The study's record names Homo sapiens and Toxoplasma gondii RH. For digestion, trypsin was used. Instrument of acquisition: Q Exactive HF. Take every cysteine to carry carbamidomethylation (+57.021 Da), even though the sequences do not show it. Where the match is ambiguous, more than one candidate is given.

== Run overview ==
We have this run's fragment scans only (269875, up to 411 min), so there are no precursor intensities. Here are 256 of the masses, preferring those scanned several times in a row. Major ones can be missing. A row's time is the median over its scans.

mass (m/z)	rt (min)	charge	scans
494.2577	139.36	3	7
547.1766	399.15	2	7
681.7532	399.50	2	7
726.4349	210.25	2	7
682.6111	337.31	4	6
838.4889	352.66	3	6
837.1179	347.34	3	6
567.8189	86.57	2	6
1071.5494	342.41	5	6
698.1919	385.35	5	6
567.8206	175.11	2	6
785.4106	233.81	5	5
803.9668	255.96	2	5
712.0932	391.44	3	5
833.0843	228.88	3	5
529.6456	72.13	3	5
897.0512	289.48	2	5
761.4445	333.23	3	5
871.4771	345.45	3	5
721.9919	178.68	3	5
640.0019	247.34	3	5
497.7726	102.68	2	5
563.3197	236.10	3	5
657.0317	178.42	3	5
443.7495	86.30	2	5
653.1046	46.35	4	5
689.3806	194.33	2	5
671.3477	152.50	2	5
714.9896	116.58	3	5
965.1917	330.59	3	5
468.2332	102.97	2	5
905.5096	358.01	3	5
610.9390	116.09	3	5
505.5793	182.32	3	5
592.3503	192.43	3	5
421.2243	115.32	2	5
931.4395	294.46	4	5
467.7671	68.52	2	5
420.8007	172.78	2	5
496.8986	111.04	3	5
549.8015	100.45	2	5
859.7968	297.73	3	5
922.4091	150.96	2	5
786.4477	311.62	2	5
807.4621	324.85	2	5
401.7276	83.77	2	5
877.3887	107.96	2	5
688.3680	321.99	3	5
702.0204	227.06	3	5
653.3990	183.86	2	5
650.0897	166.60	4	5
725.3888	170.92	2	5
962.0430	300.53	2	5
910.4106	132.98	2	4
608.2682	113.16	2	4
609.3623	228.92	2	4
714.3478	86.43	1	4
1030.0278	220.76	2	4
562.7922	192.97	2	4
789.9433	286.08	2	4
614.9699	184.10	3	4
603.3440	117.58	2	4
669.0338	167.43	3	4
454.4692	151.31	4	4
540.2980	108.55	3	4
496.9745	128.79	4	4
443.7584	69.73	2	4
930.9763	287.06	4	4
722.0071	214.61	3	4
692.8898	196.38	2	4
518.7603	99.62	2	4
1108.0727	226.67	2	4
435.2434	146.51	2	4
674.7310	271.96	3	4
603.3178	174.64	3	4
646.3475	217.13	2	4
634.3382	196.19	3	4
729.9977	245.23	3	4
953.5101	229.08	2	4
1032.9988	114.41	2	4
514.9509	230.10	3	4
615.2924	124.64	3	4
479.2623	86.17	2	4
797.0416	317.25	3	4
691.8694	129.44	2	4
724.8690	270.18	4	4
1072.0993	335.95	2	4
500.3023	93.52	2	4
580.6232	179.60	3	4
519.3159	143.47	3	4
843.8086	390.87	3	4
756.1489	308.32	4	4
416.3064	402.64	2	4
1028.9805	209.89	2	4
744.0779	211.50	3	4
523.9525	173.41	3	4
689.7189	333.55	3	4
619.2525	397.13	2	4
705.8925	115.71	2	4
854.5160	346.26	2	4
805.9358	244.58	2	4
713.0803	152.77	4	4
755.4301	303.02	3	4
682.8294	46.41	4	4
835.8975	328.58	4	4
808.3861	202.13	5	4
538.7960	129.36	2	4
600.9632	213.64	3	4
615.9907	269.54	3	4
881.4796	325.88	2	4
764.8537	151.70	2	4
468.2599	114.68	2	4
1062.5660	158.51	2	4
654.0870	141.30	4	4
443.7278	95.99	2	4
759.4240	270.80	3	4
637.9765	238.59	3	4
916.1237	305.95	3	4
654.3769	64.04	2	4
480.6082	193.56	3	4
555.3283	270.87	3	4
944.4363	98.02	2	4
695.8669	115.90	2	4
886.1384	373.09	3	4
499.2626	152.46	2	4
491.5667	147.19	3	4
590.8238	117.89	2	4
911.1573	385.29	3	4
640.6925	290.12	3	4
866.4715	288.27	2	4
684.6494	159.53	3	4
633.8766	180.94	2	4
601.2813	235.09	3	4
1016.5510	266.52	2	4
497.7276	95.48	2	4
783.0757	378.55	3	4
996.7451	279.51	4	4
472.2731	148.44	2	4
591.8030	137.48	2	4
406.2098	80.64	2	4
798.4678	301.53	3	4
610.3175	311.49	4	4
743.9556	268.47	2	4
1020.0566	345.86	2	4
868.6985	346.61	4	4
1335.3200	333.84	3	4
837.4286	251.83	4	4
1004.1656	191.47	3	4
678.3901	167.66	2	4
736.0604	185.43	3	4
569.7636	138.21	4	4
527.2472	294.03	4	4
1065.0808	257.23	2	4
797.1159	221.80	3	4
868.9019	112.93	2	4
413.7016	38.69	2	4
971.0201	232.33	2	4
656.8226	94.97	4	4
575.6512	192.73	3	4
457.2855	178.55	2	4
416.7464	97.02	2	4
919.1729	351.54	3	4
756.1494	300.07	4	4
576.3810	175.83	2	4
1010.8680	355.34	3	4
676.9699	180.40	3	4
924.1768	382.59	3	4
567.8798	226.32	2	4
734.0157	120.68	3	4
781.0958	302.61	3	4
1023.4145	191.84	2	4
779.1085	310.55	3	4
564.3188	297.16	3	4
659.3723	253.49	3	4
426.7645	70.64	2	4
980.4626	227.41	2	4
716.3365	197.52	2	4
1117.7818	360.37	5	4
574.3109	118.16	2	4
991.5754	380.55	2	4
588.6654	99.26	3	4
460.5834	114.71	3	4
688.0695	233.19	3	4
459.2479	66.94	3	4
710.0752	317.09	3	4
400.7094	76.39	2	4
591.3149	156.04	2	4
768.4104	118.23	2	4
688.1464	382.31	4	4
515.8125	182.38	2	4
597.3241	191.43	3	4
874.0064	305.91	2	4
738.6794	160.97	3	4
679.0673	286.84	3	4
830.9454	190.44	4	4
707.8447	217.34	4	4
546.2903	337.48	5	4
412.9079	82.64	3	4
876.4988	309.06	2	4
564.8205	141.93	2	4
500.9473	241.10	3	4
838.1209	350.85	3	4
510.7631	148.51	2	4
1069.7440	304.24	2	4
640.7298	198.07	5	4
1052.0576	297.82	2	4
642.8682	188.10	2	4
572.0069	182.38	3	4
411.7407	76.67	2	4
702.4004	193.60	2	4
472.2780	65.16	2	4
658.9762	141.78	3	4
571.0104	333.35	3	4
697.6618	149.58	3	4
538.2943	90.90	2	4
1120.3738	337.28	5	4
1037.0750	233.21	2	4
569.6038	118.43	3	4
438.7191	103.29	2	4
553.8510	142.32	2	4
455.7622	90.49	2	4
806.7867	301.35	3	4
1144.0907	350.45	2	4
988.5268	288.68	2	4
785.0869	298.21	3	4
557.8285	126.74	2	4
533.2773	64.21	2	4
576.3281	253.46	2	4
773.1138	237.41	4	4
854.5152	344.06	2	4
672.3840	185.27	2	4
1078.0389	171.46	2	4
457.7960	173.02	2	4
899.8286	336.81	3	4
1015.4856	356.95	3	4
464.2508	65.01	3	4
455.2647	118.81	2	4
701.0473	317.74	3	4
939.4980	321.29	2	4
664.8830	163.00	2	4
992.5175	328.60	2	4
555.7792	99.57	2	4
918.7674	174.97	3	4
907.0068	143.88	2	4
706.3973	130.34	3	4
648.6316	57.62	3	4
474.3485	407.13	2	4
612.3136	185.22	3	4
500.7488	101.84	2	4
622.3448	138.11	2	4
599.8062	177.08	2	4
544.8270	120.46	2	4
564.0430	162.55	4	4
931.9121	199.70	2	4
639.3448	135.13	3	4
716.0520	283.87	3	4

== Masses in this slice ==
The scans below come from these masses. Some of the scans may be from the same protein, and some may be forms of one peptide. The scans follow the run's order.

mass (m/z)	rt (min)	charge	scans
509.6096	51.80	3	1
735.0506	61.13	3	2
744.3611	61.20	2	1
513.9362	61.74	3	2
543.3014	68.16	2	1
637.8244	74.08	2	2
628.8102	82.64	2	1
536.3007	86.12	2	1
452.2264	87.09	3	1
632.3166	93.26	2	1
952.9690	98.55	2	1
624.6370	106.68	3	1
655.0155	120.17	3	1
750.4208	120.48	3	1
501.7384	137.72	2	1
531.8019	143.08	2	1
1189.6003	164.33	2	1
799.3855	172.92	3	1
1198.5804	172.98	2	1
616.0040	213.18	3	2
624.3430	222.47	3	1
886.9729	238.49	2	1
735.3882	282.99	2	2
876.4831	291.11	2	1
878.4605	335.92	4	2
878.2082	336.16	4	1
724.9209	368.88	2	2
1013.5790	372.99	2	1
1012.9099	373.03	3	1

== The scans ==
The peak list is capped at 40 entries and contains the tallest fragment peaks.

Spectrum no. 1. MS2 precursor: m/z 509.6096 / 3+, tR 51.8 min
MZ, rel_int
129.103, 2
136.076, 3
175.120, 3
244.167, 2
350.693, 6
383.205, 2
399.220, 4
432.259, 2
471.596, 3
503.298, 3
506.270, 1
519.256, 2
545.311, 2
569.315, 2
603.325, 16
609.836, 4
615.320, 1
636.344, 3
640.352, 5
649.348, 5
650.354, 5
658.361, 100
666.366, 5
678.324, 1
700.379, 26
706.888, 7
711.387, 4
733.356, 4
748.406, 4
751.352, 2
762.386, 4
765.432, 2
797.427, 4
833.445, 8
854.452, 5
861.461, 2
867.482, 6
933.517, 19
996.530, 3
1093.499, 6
Annotation: y1 175.120, y4 503.298, y5 666.366, y6 765.432, y8 933.517, y9²⁺ 545.311, y10²⁺ 609.836, y11²⁺ 658.361, y12²⁺ 706.888, y12³⁺ 471.596, b8 762.386, b9 861.461, y6-NH3 748.406, y11-H2O²⁺ 649.348, internal PER 383.205, imm. Y 136.076
Putative peptide: GGPPERPAVYTQVR, probability 99%
From: NUP210 Ig-like domain-containing protein (TGRH88_002520, A0A7J6KH57, Toxoplasma gondii)

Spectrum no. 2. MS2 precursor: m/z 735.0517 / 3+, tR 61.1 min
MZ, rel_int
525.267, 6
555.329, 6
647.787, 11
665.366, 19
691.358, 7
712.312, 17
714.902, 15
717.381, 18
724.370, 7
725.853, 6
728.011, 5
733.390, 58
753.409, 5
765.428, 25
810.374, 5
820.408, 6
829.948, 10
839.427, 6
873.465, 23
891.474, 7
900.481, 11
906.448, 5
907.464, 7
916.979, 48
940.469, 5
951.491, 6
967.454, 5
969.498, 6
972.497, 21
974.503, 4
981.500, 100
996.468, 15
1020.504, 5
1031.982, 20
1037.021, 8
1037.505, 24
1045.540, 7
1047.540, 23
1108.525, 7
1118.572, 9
Annotation: y14²⁺ 665.366, y15²⁺ 714.902, y16²⁺ 765.428, y17²⁺ 829.948, y18²⁺ 873.465, y19²⁺ 916.979, y20²⁺ 981.500, y21²⁺ 1045.540, y20-H2O²⁺ 972.497, y21-NH3²⁺ 1037.021
Putative peptide: LQESSETVSGGGVSSLAVSRPR, probability 90%
From: NUP210 Ig-like domain-containing protein (TGRH88_002520, A0A7J6KH57, Toxoplasma gondii)

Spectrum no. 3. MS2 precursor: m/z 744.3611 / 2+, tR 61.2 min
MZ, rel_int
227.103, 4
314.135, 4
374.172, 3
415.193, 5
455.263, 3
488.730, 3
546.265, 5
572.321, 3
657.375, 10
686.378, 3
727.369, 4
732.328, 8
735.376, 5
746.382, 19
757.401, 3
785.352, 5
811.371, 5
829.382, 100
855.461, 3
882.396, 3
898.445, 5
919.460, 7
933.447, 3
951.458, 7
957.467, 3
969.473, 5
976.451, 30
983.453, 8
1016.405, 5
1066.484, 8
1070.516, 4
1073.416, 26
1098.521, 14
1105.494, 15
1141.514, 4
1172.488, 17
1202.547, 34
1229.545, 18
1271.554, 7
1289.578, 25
Annotation: y5 546.265, y7 732.328, y8 829.382, y8²⁺ 415.193, y9 976.451, y9²⁺ 488.730, y10 1105.494, y11 1202.547, y12 1289.578, y8-H2O 811.371, internal PE 227.103, internal SPE 314.135, internal PEF 374.172
Putative peptide: VVSPEFPGEGENAR, probability 99%
From: NUP210 Ig-like domain-containing protein (TGRH88_002520, A0A7J6KH57, Toxoplasma gondii)

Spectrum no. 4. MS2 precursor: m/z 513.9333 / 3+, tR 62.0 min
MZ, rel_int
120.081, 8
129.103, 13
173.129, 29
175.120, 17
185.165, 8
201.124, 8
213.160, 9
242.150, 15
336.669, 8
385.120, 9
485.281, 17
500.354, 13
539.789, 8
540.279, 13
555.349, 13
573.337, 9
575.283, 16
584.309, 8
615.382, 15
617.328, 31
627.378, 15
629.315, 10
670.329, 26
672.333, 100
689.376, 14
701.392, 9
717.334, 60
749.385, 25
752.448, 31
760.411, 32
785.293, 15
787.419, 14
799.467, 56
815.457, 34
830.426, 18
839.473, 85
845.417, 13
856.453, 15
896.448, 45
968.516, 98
Annotation: y1 175.120, y4 500.354, y5 615.382, y6 752.448, y7 839.473, y8 968.516, y10²⁺ 584.309, y12²⁺ 670.329, b2 201.124, y9-H2O²⁺ 539.789, y9-NH3²⁺ 540.279, a2 173.129
Putative peptide: SLGDAQESHDVLLR, probability 99%
From: NUP210 Ig-like domain-containing protein (TGRH88_002520, A0A7J6KH57, Toxoplasma gondii)

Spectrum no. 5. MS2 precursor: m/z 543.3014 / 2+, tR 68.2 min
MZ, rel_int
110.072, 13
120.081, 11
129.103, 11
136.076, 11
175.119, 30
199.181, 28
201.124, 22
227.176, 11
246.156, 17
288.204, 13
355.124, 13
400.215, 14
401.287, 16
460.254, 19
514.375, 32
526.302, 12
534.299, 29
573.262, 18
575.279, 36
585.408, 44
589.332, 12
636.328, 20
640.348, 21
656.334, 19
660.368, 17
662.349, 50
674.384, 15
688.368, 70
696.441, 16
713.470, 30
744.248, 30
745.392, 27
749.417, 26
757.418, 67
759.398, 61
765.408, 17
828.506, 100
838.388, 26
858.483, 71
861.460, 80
Annotation: y1 175.119, y2 288.204, y3 401.287, y4 514.375, y5 585.408, y6 713.470, y7 828.506, y6-NH3 696.441, b3-H2O 355.124, parent-H2O²⁺ 534.299
Putative peptide: QEDQALLLR, probability 99%
From: NUP210 Ig-like domain-containing protein (TGRH88_002520, A0A7J6KH57, Toxoplasma gondii)
Probable co-eluting peptide: EVVALDVDAR, charge 2, m/z 543.80; its peaks: y2 246.156, y4 460.254, y5 575.279, y6 688.368, y7 759.398

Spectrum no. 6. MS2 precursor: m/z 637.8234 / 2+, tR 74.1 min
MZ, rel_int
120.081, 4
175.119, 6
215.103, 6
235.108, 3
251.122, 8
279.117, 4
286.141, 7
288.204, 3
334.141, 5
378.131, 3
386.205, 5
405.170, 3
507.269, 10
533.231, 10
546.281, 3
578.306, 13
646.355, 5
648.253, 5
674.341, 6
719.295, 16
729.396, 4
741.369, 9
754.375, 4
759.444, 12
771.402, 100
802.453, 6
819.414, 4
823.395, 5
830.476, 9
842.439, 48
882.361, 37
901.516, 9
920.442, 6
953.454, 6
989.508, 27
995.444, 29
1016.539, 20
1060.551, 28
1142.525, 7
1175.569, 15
Annotation: y1 175.119, y2 288.204, y6 771.402, y6²⁺ 386.205, y7 842.439, y8 989.508, y9 1060.551, y10 1175.569, b2 215.103, b3 286.141, y6-NH3 754.375, internal DAF 334.141, imm. F 120.081
Putative peptide: VDAFAPQEELR, probability 99%
From: NUP210 Ig-like domain-containing protein (TGRH88_002520, A0A7J6KH57, Toxoplasma gondii)

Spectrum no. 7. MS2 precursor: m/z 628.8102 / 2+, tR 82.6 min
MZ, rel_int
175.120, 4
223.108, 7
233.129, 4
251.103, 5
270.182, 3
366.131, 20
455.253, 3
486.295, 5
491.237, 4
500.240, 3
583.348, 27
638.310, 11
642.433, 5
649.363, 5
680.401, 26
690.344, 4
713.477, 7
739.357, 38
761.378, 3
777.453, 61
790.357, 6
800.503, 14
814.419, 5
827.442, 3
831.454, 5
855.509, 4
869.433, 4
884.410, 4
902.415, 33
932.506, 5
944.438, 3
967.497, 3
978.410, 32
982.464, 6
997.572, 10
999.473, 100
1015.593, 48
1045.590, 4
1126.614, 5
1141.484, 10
Annotation: y1 175.120, y5 638.310, y6 739.357, y7 902.415, y8 999.473, y8²⁺ 500.240, y7-H2O 884.410, y8-H2O²⁺ 491.237
Putative peptide: ASVPYTCGVFR, probability 99%
From: NUP210 Ig-like domain-containing protein (TGRH88_002520, A0A7J6KH57, Toxoplasma gondii)

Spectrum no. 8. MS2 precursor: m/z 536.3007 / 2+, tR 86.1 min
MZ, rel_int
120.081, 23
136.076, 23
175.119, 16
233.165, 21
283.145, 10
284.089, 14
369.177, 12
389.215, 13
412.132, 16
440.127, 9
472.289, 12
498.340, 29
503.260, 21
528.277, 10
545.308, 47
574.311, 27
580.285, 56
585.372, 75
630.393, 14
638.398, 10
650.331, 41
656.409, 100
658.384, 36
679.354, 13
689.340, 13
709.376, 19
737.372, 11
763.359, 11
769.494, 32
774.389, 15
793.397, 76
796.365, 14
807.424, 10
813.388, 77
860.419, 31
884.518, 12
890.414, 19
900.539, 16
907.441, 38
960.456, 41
Annotation: y1 175.119, y4 498.340, y5 585.372, y6 656.409, y7 769.494, y8 884.518, y6-H2O 638.398, b3-H2O 284.089
Putative peptide: EGDLASPLLR with an M+1 precursor, probability 99%
From: NUP210 Ig-like domain-containing protein (TGRH88_002520, A0A7J6KH57, Toxoplasma gondii)

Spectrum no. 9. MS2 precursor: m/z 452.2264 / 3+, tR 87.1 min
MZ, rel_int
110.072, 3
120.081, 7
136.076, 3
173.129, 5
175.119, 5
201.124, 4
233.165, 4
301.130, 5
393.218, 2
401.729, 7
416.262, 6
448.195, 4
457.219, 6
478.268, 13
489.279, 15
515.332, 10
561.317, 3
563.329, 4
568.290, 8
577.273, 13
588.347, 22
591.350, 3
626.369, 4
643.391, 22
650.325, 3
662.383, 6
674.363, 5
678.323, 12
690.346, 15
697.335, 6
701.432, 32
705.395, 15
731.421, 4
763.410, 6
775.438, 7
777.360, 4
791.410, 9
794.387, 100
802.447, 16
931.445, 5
Annotation: y1 175.119, y4 568.290, y5 697.335, y6 794.387, y7 931.445, y6-NH3 777.360, y7-H2O²⁺ 457.219, a2 233.165, internal FYH 448.195, imm. H 110.072, imm. F 120.081, imm. Y 136.076
Putative peptide: LFYHPEMVYR, probability 99%
From: NUP210 Ig-like domain-containing protein (TGRH88_002520, A0A7J6KH57, Toxoplasma gondii)

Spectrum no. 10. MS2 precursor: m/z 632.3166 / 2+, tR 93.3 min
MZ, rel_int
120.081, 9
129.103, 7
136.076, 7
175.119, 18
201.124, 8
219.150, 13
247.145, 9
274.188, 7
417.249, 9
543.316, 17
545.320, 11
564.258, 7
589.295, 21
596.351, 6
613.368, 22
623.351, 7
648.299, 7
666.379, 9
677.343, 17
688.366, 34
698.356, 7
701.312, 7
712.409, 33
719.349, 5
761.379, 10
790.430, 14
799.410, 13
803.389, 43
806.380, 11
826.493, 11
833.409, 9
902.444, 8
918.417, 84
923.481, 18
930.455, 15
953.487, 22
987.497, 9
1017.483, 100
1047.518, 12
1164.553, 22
Annotation: y1 175.119, y3 417.249, y5 589.295, y6 688.366, y7 803.389, y8 918.417, y9 1017.483, y10 1164.553, b2 247.145, a2 219.150, imm. F 120.081
Putative peptide: VFVDDVGDLER, probability 99%
From: NUP210 Ig-like domain-containing protein (TGRH88_002520, A0A7J6KH57, Toxoplasma gondii)

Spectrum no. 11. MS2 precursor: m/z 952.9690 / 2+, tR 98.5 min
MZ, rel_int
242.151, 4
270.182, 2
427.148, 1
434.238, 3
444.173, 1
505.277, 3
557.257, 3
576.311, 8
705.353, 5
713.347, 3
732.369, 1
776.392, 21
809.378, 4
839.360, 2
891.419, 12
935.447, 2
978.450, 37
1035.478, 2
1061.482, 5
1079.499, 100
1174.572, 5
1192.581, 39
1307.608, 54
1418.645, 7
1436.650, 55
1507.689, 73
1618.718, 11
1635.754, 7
Annotation: y4 434.238, y5 505.277, y6 576.311, y7 705.353, y8 776.392, y9 891.419, y10 978.450, y11 1079.499, y12 1192.581, y13 1307.608, y14 1436.650, y15 1507.689, y16 1635.754, b3 270.182, b7 713.347, y11-H2O 1061.482, y12-H2O 1174.572, y14-H2O 1418.645, y16-NH3 1618.718, y16-H2O²⁺ 809.378, internal LQ 242.151, internal QAED 444.173
Putative peptide: GVLQAEDITSDAEAASATR, probability 99%
From: NUP210 Ig-like domain-containing protein (TGRH88_002520, A0A7J6KH57, Toxoplasma gondii)

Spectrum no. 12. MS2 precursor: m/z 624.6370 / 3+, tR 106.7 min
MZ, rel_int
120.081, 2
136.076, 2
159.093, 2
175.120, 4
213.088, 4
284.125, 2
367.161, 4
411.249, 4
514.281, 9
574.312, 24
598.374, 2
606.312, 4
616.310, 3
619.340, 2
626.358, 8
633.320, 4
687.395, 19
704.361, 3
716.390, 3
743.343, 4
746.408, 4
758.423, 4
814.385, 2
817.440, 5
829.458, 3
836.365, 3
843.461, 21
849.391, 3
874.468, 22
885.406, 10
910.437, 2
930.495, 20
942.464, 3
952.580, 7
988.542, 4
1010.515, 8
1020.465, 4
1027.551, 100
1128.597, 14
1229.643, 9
Annotation: y1 175.120, y3 411.249, y4 574.312, y5 687.395, y7 930.495, y8 1027.551, y8²⁺ 514.281, y9 1128.597, y10 1229.643, b15²⁺ 849.391, y8-NH3 1010.515, y10-H2O²⁺ 606.312, internal PD 213.088, internal PDA 284.125, imm. Y 136.076, imm. W 159.093
Putative peptide: EETPDATTPGWLYVHR, probability 99%
From: NUP210 Ig-like domain-containing protein (TGRH88_002520, A0A7J6KH57, Toxoplasma gondii)

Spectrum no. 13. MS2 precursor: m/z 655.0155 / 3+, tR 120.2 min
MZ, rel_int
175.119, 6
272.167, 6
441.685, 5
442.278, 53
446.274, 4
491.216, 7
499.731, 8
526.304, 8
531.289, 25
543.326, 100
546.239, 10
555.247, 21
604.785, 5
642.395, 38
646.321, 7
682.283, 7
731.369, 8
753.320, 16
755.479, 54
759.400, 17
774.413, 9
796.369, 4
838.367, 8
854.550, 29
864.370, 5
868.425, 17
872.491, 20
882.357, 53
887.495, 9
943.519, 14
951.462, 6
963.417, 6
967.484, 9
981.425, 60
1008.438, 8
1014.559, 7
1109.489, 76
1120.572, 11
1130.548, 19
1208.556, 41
Annotation: y1 175.119, y4 446.274, y5 543.326, y5²⁺ 272.167, y6 642.395, y7 755.479, y8 854.550, b6 682.283, b7 753.320, b8 882.357, b8²⁺ 441.685, b9 981.425, b9²⁺ 491.216, b10 1109.489, b10²⁺ 555.247, b11 1208.556, b11²⁺ 604.785, y5-NH3 526.304, b9-H2O 963.417, b10-H2O²⁺ 546.239
Putative peptide: TGEEQHAEVQVLVPSALR, probability 99%
From: NUP210 Ig-like domain-containing protein (TGRH88_002520, A0A7J6KH57, Toxoplasma gondii)

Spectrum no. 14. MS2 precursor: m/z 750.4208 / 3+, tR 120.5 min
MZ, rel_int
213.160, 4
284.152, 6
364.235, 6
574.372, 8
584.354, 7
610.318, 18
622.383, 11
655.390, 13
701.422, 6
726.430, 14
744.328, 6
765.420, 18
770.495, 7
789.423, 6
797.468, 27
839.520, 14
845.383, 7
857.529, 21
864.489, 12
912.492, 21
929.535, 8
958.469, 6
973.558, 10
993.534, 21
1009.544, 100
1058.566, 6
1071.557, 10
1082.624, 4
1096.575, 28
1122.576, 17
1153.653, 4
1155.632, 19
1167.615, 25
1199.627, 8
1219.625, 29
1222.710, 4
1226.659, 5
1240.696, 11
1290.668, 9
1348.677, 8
Annotation: y5 584.354, y6 655.390, y7 726.430, y8 797.468, y9 912.492, y10 1009.544, y11 1096.575, y12 1167.615, b3 364.235, b5 574.372, b7 770.495, b8 857.529, b12 1240.696, b8-H2O 839.520, b12-H2O 1222.710, b16-NH3²⁺ 789.423
Putative peptide: LLHPLPVSPQASPDAAALQAPR, probability 99%
From: NUP210 Ig-like domain-containing protein (TGRH88_002520, A0A7J6KH57, Toxoplasma gondii)

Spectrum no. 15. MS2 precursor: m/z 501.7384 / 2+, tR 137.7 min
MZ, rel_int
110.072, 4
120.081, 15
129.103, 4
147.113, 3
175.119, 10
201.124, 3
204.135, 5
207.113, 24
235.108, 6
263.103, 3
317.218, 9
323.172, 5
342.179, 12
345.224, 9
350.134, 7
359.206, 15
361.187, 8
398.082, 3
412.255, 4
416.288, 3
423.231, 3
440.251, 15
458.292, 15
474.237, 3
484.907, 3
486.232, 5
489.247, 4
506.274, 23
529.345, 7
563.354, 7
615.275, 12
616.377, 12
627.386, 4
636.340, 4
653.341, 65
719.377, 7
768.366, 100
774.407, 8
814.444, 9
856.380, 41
Annotation: y1 175.119, y3 359.206, y4 506.274, y5 653.341, y6 768.366, b2 235.108, b3 350.134, y3-NH3 342.179, y4-NH3 489.247, a2 207.113, internal FD 263.103, imm. F 120.081
Putative peptide: SFDFFPSR, probability 99%
From: NUP210 Ig-like domain-containing protein (TGRH88_002520, A0A7J6KH57, Toxoplasma gondii)

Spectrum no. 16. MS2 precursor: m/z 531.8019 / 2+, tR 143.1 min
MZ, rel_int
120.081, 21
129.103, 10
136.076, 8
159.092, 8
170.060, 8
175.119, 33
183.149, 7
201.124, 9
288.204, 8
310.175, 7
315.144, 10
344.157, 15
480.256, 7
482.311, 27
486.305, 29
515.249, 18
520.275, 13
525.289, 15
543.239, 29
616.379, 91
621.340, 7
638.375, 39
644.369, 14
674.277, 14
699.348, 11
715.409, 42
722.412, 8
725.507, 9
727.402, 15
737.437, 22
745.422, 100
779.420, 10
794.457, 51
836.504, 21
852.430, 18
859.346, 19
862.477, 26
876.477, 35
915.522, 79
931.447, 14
Annotation: y1 175.119, y2 288.204, y6 616.379, y7 745.422, y9 915.522, imm. F 120.081
Putative peptide: FGLEGASLLR, probability 99%
From: NUP210 Ig-like domain-containing protein (TGRH88_002520, A0A7J6KH57, Toxoplasma gondii)

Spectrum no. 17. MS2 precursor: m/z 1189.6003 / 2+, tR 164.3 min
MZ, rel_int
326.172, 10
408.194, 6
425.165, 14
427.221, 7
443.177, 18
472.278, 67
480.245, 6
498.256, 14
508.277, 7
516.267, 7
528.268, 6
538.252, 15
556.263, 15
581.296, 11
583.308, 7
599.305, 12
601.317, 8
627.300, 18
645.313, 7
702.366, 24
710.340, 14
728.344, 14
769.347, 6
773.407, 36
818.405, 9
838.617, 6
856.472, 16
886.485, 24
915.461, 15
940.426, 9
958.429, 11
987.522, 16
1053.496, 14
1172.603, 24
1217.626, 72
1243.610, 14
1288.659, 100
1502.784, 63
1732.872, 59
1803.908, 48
Annotation: y4 472.278, y5 601.317, y6 702.366, y7 773.407, y8 886.485, y9 987.522, y11 1217.626, y12 1288.659, y14 1502.784, y16 1732.872, y17 1803.908, b6 645.313, y5-H2O 583.308, b4-H2O 443.177, b5-H2O 556.263, b6-H2O 627.300, b7-H2O 728.344, b9-H2O 958.429, b12-H2O 1243.610, internal EPV 326.172, internal TEPV 427.221
Putative peptide: ETETLATETLATETLATEPVEK with an M+1 precursor, probability 99%
From: NUP210 Ig-like domain-containing protein (TGRH88_002520, A0A7J6KH57, Toxoplasma gondii)

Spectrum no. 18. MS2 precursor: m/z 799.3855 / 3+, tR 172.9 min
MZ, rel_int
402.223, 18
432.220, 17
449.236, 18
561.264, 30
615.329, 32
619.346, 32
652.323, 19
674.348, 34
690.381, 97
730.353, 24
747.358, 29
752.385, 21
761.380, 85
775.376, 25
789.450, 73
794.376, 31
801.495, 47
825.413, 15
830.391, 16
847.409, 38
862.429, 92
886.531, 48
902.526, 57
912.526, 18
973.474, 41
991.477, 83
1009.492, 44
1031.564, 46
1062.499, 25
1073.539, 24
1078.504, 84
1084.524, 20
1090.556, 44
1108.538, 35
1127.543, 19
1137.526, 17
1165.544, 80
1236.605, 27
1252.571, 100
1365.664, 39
Annotation: y4 432.220, y5 561.264, y6 674.348, y7 761.380, y8 862.429, y9 991.477, y10 1078.504, y11 1165.544, y12 1252.571, y13 1365.664, y15²⁺ 775.376, b7 847.409, y9-H2O 973.474, b7-NH3 830.391, b10-NH3 1127.543
Putative peptide: VSQWFAQPSLSSSETSLEDAAR, probability 99%
From: NUP210 Ig-like domain-containing protein (TGRH88_002520, A0A7J6KH57, Toxoplasma gondii)
Probable co-eluting peptide: WQSLHQQTVQQELVAAVNSTK, charge 3, m/z 799.09; its peaks: y4 449.236, y6 619.346, b5 652.323, y7 690.381, y8 789.450, b8 1009.492

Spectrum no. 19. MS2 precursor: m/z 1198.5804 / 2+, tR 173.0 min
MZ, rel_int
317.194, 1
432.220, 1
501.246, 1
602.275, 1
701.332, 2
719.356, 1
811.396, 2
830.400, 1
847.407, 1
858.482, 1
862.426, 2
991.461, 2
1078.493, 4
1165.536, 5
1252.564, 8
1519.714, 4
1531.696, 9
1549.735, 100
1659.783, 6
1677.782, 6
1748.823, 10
The same neutral mass as scan 18, in a different charge state and at about the same time. The peaks in common include that scan's b7, y4, y8, y9, y10, y11 and y12.
Annotation: y3 317.194, y4 432.220, y8 862.426, y9 991.461, y10 1078.493, y11 1165.536, y12 1252.564, y15 1549.735, y16 1677.782, y17 1748.823, b4 501.246, b6 719.356, b7 847.407, y15-H2O 1531.696, y16-H2O 1659.783, y16-H2O²⁺ 830.400, b6-H2O 701.332
Putative peptide: VSQWFAQPSLSSSETSLEDAAR, probability 99%
From: NUP210 Ig-like domain-containing protein (TGRH88_002520, A0A7J6KH57, Toxoplasma gondii)

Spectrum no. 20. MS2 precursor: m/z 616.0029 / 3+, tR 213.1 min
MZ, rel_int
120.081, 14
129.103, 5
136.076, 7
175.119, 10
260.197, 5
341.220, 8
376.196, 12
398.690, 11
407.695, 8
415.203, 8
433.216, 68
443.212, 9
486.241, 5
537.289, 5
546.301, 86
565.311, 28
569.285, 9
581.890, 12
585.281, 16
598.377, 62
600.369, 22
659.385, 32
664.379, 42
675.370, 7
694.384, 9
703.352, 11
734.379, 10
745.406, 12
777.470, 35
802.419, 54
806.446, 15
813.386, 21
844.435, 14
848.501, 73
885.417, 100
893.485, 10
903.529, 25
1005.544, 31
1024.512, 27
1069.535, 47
Annotation: y1 175.119, y5 565.311, y6 664.379, y7 777.470, y8 848.501, b5 585.281, b7²⁺ 407.695, b8 885.417, b8²⁺ 443.212, b10 1069.535, y3-NH3 376.196, b7-H2O²⁺ 398.690, imm. F 120.081
Putative peptide: NRQDATQAIAIVTAFAR, probability 99%
From: NUP210 Ig-like domain-containing protein (TGRH88_002520, A0A7J6KH57, Toxoplasma gondii)

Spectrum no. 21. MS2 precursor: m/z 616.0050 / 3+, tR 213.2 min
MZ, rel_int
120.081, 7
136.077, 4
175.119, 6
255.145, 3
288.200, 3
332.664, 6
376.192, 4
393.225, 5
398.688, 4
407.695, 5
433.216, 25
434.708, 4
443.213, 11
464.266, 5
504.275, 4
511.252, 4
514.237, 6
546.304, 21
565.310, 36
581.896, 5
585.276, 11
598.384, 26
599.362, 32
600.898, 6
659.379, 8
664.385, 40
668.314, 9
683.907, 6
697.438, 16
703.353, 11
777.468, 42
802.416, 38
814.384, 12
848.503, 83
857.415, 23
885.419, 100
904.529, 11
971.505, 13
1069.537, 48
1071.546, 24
The same precursor as scan 20 and at about the same time. Recurring here: that scan's b8, b8²⁺, b10, y1, y5, y6, y7 and y8.
Annotation: y1 175.119, y3 393.225, y4 464.266, y5 565.310, y6 664.385, y7 777.468, y8 848.503, b4 514.237, b5 585.276, b7 814.384, b7²⁺ 407.695, b8 885.419, b8²⁺ 443.213, b10 1069.537, b6-H2O 668.314, b7-H2O²⁺ 398.688, imm. F 120.081
Putative peptide: NRQDATQAIAIVTAFAR, probability 99%
From: NUP210 Ig-like domain-containing protein (TGRH88_002520, A0A7J6KH57, Toxoplasma gondii)

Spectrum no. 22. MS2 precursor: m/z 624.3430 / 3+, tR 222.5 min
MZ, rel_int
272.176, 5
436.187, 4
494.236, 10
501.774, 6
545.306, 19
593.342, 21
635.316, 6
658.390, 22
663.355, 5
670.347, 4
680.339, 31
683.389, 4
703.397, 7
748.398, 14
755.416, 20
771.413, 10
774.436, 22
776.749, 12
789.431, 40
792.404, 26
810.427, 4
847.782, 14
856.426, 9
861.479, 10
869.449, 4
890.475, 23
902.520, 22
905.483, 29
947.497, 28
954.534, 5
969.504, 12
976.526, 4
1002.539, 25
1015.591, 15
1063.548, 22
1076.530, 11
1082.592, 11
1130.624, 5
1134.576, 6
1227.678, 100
Annotation: y4 545.306, y5 658.390, y6 789.431, y7 902.520, y8 1015.591, y9 1130.624, y10 1227.678, b7 856.426, b8 969.504, b9 1082.592, b13²⁺ 792.404, y6-H2O 771.413, a2 272.176
Putative peptide: LWTDKPDILMIQELR, probability 99%
From: NUP210 Ig-like domain-containing protein (TGRH88_002520, A0A7J6KH57, Toxoplasma gondii)

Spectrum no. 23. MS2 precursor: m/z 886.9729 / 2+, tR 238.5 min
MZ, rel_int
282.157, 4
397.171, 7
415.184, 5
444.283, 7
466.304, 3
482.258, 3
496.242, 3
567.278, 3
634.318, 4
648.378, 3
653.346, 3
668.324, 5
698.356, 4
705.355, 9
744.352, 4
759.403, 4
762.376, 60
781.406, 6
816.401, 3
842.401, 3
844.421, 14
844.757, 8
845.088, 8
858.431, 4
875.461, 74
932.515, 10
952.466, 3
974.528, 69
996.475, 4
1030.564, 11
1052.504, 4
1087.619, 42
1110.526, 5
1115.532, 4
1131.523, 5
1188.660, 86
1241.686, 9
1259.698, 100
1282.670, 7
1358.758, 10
Annotation: y5 634.318, y6 705.355, y7 762.376, y8 875.461, y9 974.528, y10 1087.619, y11 1188.660, y12 1259.698, y13 1358.758, b4 415.184, y8-NH3 858.431, y12-H2O 1241.686, b4-H2O 397.171, b5-H2O 496.242, b6-H2O 567.278, b7-H2O 668.324, b8-H2O 781.406
Putative peptide: EGLDVATLVLGATQTER, probability 99%
From: NUP210 Ig-like domain-containing protein (TGRH88_002520, A0A7J6KH57, Toxoplasma gondii)

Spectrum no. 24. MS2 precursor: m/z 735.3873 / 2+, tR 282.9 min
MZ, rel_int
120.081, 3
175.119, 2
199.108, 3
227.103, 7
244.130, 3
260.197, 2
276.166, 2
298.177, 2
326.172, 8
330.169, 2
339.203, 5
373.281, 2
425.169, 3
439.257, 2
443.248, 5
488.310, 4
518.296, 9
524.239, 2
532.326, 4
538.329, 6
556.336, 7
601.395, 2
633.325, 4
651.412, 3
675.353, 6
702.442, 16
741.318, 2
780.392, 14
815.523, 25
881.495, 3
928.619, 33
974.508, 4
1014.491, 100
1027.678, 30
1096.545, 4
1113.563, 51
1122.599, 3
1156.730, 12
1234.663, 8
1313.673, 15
Annotation: y1 175.119, y2 276.166, y4 518.296, y5 633.325, y6 780.392, y8 1014.491, y9 1113.563, y11 1313.673, b3 244.130, y9-NH3 1096.545, b4-H2O 339.203, imm. F 120.081
Putative peptide: GVSLVSFFDLETR, probability 99%
From: NUP210 Ig-like domain-containing protein (TGRH88_002520, A0A7J6KH57, Toxoplasma gondii)
Probable co-eluting peptide: ESPEVLLTLDILK, charge 2, m/z 735.43; its peaks: y2 260.197, y3 373.281, y4 488.310, y5 601.395, y6 702.442, y7 815.523, y9 1027.678, y10 1156.730

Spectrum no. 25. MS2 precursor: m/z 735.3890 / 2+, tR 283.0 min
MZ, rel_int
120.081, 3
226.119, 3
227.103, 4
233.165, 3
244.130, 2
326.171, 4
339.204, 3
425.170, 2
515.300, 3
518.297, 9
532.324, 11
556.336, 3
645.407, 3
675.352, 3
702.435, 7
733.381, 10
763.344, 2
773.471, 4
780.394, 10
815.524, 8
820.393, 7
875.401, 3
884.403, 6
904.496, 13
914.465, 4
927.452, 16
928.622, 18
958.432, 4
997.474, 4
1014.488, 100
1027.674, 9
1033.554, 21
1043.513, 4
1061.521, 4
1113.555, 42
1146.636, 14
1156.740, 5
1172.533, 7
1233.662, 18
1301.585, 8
Same precursor as scan 24 and at about the same time. Recurring here: that scan's b3, y4, y6, y8 and y9.
Annotation: y4 518.297, y6 780.394, y7 927.452, y8 1014.488, y9 1113.555, b3 244.130, y8-NH3 997.474, b3-H2O 226.119, b4-H2O 339.204, imm. F 120.081
Putative peptide: GVSLVSFFDLETR, probability 99%
From: NUP210 Ig-like domain-containing protein (TGRH88_002520, A0A7J6KH57, Toxoplasma gondii)

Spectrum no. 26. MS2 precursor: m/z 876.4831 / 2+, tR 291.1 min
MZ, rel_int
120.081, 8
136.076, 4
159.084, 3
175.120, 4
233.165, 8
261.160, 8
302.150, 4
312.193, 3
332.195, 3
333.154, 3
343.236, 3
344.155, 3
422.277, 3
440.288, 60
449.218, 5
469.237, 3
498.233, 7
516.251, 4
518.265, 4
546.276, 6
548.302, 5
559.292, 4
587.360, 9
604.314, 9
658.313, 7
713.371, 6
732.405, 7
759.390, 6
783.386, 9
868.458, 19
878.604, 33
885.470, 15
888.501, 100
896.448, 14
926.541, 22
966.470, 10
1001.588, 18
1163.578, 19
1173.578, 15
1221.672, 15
Annotation: y3 343.236, y4 440.288, y5 587.360, y8 888.501, y9 1001.588, b2 261.160, b3 332.195, b6 604.314, y4-H2O 422.277, b5-NH3 516.251, a2 233.165, internal PGF 302.150, internal PGFF 449.218, internal PGFFP 546.276, imm. F 120.081
Putative peptide: FLASNAFLPGFFPPVK, probability 99%
From: NUP210 Ig-like domain-containing protein (TGRH88_002520, A0A7J6KH57, Toxoplasma gondii)

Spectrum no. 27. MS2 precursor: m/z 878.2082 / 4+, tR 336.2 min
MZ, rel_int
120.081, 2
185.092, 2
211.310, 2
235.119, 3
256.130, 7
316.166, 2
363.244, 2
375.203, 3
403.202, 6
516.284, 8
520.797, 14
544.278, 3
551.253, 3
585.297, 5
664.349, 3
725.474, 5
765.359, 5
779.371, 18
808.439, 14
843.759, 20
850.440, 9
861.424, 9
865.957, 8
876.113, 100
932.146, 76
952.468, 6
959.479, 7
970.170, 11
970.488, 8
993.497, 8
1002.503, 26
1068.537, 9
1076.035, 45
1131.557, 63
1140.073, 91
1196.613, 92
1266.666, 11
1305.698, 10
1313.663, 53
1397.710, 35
Annotation: y6 725.474, y6²⁺ 363.244, y9²⁺ 520.797, y14²⁺ 808.439, y15²⁺ 865.957, y18²⁺ 1002.503, y19²⁺ 1076.035, y20²⁺ 1140.073, y21²⁺ 1196.613, y22³⁺ 843.759, y23²⁺ 1313.663, y23³⁺ 876.113, y25²⁺ 1397.710, y25³⁺ 932.146, b2 185.092, b3 256.130, b4 403.202, b5 516.284, y18-H2O²⁺ 993.497, y20-NH3²⁺ 1131.557, b6-H2O 585.297, a4 375.203, internal PH 235.119, internal PAF 316.166, imm. F 120.081
Putative peptide: SPAFLSLPAPHIQFSADDLSLFDAEDRLPLAR, probability 90%
From: NUP210 Ig-like domain-containing protein (TGRH88_002520, A0A7J6KH57, Toxoplasma gondii)

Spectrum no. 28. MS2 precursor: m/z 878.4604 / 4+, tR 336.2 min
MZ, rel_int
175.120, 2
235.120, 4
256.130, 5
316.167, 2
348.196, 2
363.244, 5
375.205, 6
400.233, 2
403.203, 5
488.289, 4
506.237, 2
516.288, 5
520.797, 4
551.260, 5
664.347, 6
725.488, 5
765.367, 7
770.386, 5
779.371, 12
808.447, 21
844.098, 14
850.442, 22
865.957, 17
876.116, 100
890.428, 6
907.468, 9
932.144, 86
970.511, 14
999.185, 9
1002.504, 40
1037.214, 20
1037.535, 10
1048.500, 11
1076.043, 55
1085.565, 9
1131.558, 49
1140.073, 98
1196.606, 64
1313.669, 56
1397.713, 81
Annotation: y1 175.120, y6 725.488, y6²⁺ 363.244, y9²⁺ 520.797, y14²⁺ 808.447, y15²⁺ 865.957, y18²⁺ 1002.504, y19²⁺ 1076.043, y20²⁺ 1140.073, y21²⁺ 1196.606, y23²⁺ 1313.669, y23³⁺ 876.116, y25²⁺ 1397.713, y25³⁺ 932.144, y29³⁺ 1085.565, b3 256.130, b4 403.203, b5 516.288, y20-NH3²⁺ 1131.558, a4 375.205, a5 488.289, internal PH 235.120, internal PAF 316.167, internal FLS 348.196
Putative peptide: SPAFLSLPAPHIQFSADDLSLFDAEDRLPLAR with an M+1 precursor, probability 90%
From: NUP210 Ig-like domain-containing protein (TGRH88_002520, A0A7J6KH57, Toxoplasma gondii)

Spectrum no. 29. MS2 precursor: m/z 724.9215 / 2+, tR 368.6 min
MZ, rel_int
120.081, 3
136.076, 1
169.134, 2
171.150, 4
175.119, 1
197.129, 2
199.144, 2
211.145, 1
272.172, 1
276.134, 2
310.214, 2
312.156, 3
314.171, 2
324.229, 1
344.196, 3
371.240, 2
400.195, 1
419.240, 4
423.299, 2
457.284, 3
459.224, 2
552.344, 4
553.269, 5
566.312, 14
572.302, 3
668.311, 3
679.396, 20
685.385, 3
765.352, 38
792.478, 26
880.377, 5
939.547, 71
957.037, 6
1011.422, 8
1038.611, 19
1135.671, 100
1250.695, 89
Annotation: y1 175.119, y2 272.172, y3 419.240, y4 566.312, y5 679.396, y6 792.478, y7 939.547, y8 1038.611, y9 1135.671, y10 1250.695, b2 199.144, b3 314.171, a2 171.150, internal PV-CO 169.134, internal PV 197.129, internal VDP 312.156, internal PVF 344.196, internal PVFL 457.284, internal DPVF 459.224, imm. F 120.081
Putative peptide: VVDPVFLLFFPR, probability 99%
From: NUP210 Ig-like domain-containing protein (TGRH88_002520, A0A7J6KH57, Toxoplasma gondii)

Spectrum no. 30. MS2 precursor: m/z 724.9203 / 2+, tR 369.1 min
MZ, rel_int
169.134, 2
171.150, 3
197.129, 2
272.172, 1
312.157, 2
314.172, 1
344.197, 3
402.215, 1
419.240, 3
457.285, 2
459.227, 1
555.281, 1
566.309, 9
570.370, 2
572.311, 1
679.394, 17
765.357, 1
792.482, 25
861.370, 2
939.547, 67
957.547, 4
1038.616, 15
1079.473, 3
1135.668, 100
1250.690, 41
Same precursor as scan 29. Recurring here: scan 29's y3, y4, y5, y6, y7, y8, y9 and y10.
Annotation: y2 272.172, y3 419.240, y4 566.309, y5 679.394, y6 792.482, y7 939.547, y8 1038.616, y9 1135.668, y10 1250.690, b3 314.172, y3-NH3 402.215, a2 171.150, internal PV-CO 169.134, internal PV 197.129, internal VDP 312.157, internal PVF 344.197, internal PVFL 457.285, internal DPVF 459.227, internal PVFLL 570.370
Putative peptide: VVDPVFLLFFPR, probability 99%
From: NUP210 Ig-like domain-containing protein (TGRH88_002520, A0A7J6KH57, Toxoplasma gondii)

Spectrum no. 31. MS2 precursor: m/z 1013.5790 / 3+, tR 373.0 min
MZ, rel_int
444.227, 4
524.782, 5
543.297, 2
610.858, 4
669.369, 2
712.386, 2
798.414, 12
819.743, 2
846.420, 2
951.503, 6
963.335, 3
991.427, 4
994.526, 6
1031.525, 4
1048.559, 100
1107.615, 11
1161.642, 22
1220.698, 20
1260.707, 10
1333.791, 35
Annotation: y5 712.386, y8 951.503, y9 1048.559, y9²⁺ 524.782, y10 1161.642, y11 1260.707, b6 669.369, b7 798.414, b9 994.526, b10 1107.615, b11 1220.698, b11²⁺ 610.858, b12 1333.791, y9-NH3 1031.525, internal PAFQ 444.227
Putative peptide: VSFVVHEPVLLLPAFQVLPPAAVFQYR with an M+2 precursor, probability 90%
From: NUP210 Ig-like domain-containing protein (TGRH88_002520, A0A7J6KH57, Toxoplasma gondii)

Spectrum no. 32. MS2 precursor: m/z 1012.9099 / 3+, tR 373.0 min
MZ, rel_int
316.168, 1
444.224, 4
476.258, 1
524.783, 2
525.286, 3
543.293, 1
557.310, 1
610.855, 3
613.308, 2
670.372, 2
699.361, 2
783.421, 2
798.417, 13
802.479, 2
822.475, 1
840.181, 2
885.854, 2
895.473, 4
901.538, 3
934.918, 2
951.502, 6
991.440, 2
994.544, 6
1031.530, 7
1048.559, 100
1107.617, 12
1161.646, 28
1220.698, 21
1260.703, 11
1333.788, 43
Annotation: y4 613.308, y6 783.421, y8 951.502, y8²⁺ 476.258, y9 1048.559, y9²⁺ 524.783, y10 1161.646, y11 1260.703, b7 798.417, b8 895.473, b9 994.544, b10 1107.617, b11 1220.698, b11²⁺ 610.855, b12 1333.788, y9-NH3 1031.530, b3-H2O 316.168, internal PAFQ 444.224, internal PAFQV 543.293
Putative peptide: VSFVVHEPVLLLPAFQVLPPAAVFQYR, probability 90%
From: NUP210 Ig-like domain-containing protein (TGRH88_002520, A0A7J6KH57, Toxoplasma gondii)

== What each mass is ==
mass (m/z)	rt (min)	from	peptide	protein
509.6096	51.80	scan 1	GGPPERPAVYTQVR	NUP210 Ig-like domain-containing protein (A0A7J6KH57)
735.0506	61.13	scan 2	LQESSETVSGGGVSSLAVSRPR	NUP210 Ig-like domain-containing protein (A0A7J6KH57)
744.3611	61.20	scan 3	VVSPEFPGEGENAR	NUP210 Ig-like domain-containing protein (A0A7J6KH57)
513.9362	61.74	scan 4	SLGDAQESHDVLLR	NUP210 Ig-like domain-containing protein (A0A7J6KH57)
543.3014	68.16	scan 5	QEDQALLLR	NUP210 Ig-like domain-containing protein (A0A7J6KH57)
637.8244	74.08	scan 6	VDAFAPQEELR	NUP210 Ig-like domain-containing protein (A0A7J6KH57)
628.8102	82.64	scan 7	ASVPYTCGVFR	NUP210 Ig-like domain-containing protein (A0A7J6KH57)
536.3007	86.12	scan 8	EGDLASPLLR with an M+1 precursor	NUP210 Ig-like domain-containing protein (A0A7J6KH57)
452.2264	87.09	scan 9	LFYHPEMVYR	NUP210 Ig-like domain-containing protein (A0A7J6KH57)
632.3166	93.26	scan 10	VFVDDVGDLER	NUP210 Ig-like domain-containing protein (A0A7J6KH57)
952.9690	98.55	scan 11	GVLQAEDITSDAEAASATR	NUP210 Ig-like domain-containing protein (A0A7J6KH57)
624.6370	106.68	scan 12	EETPDATTPGWLYVHR	NUP210 Ig-like domain-containing protein (A0A7J6KH57)
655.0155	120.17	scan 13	TGEEQHAEVQVLVPSALR	NUP210 Ig-like domain-containing protein (A0A7J6KH57)
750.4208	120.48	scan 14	LLHPLPVSPQASPDAAALQAPR	NUP210 Ig-like domain-containing protein (A0A7J6KH57)
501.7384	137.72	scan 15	SFDFFPSR	NUP210 Ig-like domain-containing protein (A0A7J6KH57)
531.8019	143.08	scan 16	FGLEGASLLR	NUP210 Ig-like domain-containing protein (A0A7J6KH57)
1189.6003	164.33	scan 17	ETETLATETLATETLATEPVEK with an M+1 precursor	NUP210 Ig-like domain-containing protein (A0A7J6KH57)
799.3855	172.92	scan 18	VSQWFAQPSLSSSETSLEDAAR	NUP210 Ig-like domain-containing protein (A0A7J6KH57)
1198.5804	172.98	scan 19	VSQWFAQPSLSSSETSLEDAAR	NUP210 Ig-like domain-containing protein (A0A7J6KH57)
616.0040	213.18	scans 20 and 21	NRQDATQAIAIVTAFAR	NUP210 Ig-like domain-containing protein (A0A7J6KH57)
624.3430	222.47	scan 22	LWTDKPDILMIQELR	NUP210 Ig-like domain-containing protein (A0A7J6KH57)
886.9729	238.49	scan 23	EGLDVATLVLGATQTER	NUP210 Ig-like domain-containing protein (A0A7J6KH57)
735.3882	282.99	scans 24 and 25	GVSLVSFFDLETR	NUP210 Ig-like domain-containing protein (A0A7J6KH57)
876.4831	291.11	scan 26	FLASNAFLPGFFPPVK	NUP210 Ig-like domain-containing protein (A0A7J6KH57)
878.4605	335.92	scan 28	SPAFLSLPAPHIQFSADDLSLFDAEDRLPLAR with an M+1 precursor	NUP210 Ig-like domain-containing protein (A0A7J6KH57)
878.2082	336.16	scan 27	SPAFLSLPAPHIQFSADDLSLFDAEDRLPLAR	NUP210 Ig-like domain-containing protein (A0A7J6KH57)
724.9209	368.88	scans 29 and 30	VVDPVFLLFFPR	NUP210 Ig-like domain-containing protein (A0A7J6KH57)
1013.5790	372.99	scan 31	VSFVVHEPVLLLPAFQVLPPAAVFQYR with an M+2 precursor	NUP210 Ig-like domain-containing protein (A0A7J6KH57)
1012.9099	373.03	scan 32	VSFVVHEPVLLLPAFQVLPPAAVFQYR	NUP210 Ig-like domain-containing protein (A0A7J6KH57)

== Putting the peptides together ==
- Scans 1, 2, 3, 4, 5, 6, 7, 8, 9, 10, 11, 12, 13, 14, 15, 16, 17, 18, 19, 20, 21, 22, 23, 24, 25, 26, 27, 28, 29, 30, 31 and 32: 26 peptides of NUP210 Ig-like domain-containing protein (TGRH88_002520, A0A7J6KH57, Toxoplasma gondii). These scans cover residues 310-328, 386-412, 416-469, 490-503, 505-514, 520-548, 565-578, 597-607, 669-690, 802-813, 995-1011, 1022-1043, 1094-1119, 1159-1180, 1260-1273, 1444-1456, 1514-1522, 1560-1575, 1584-1593, 1682-1708, 1883-1898 and 1933-1940 of its 3869 residues.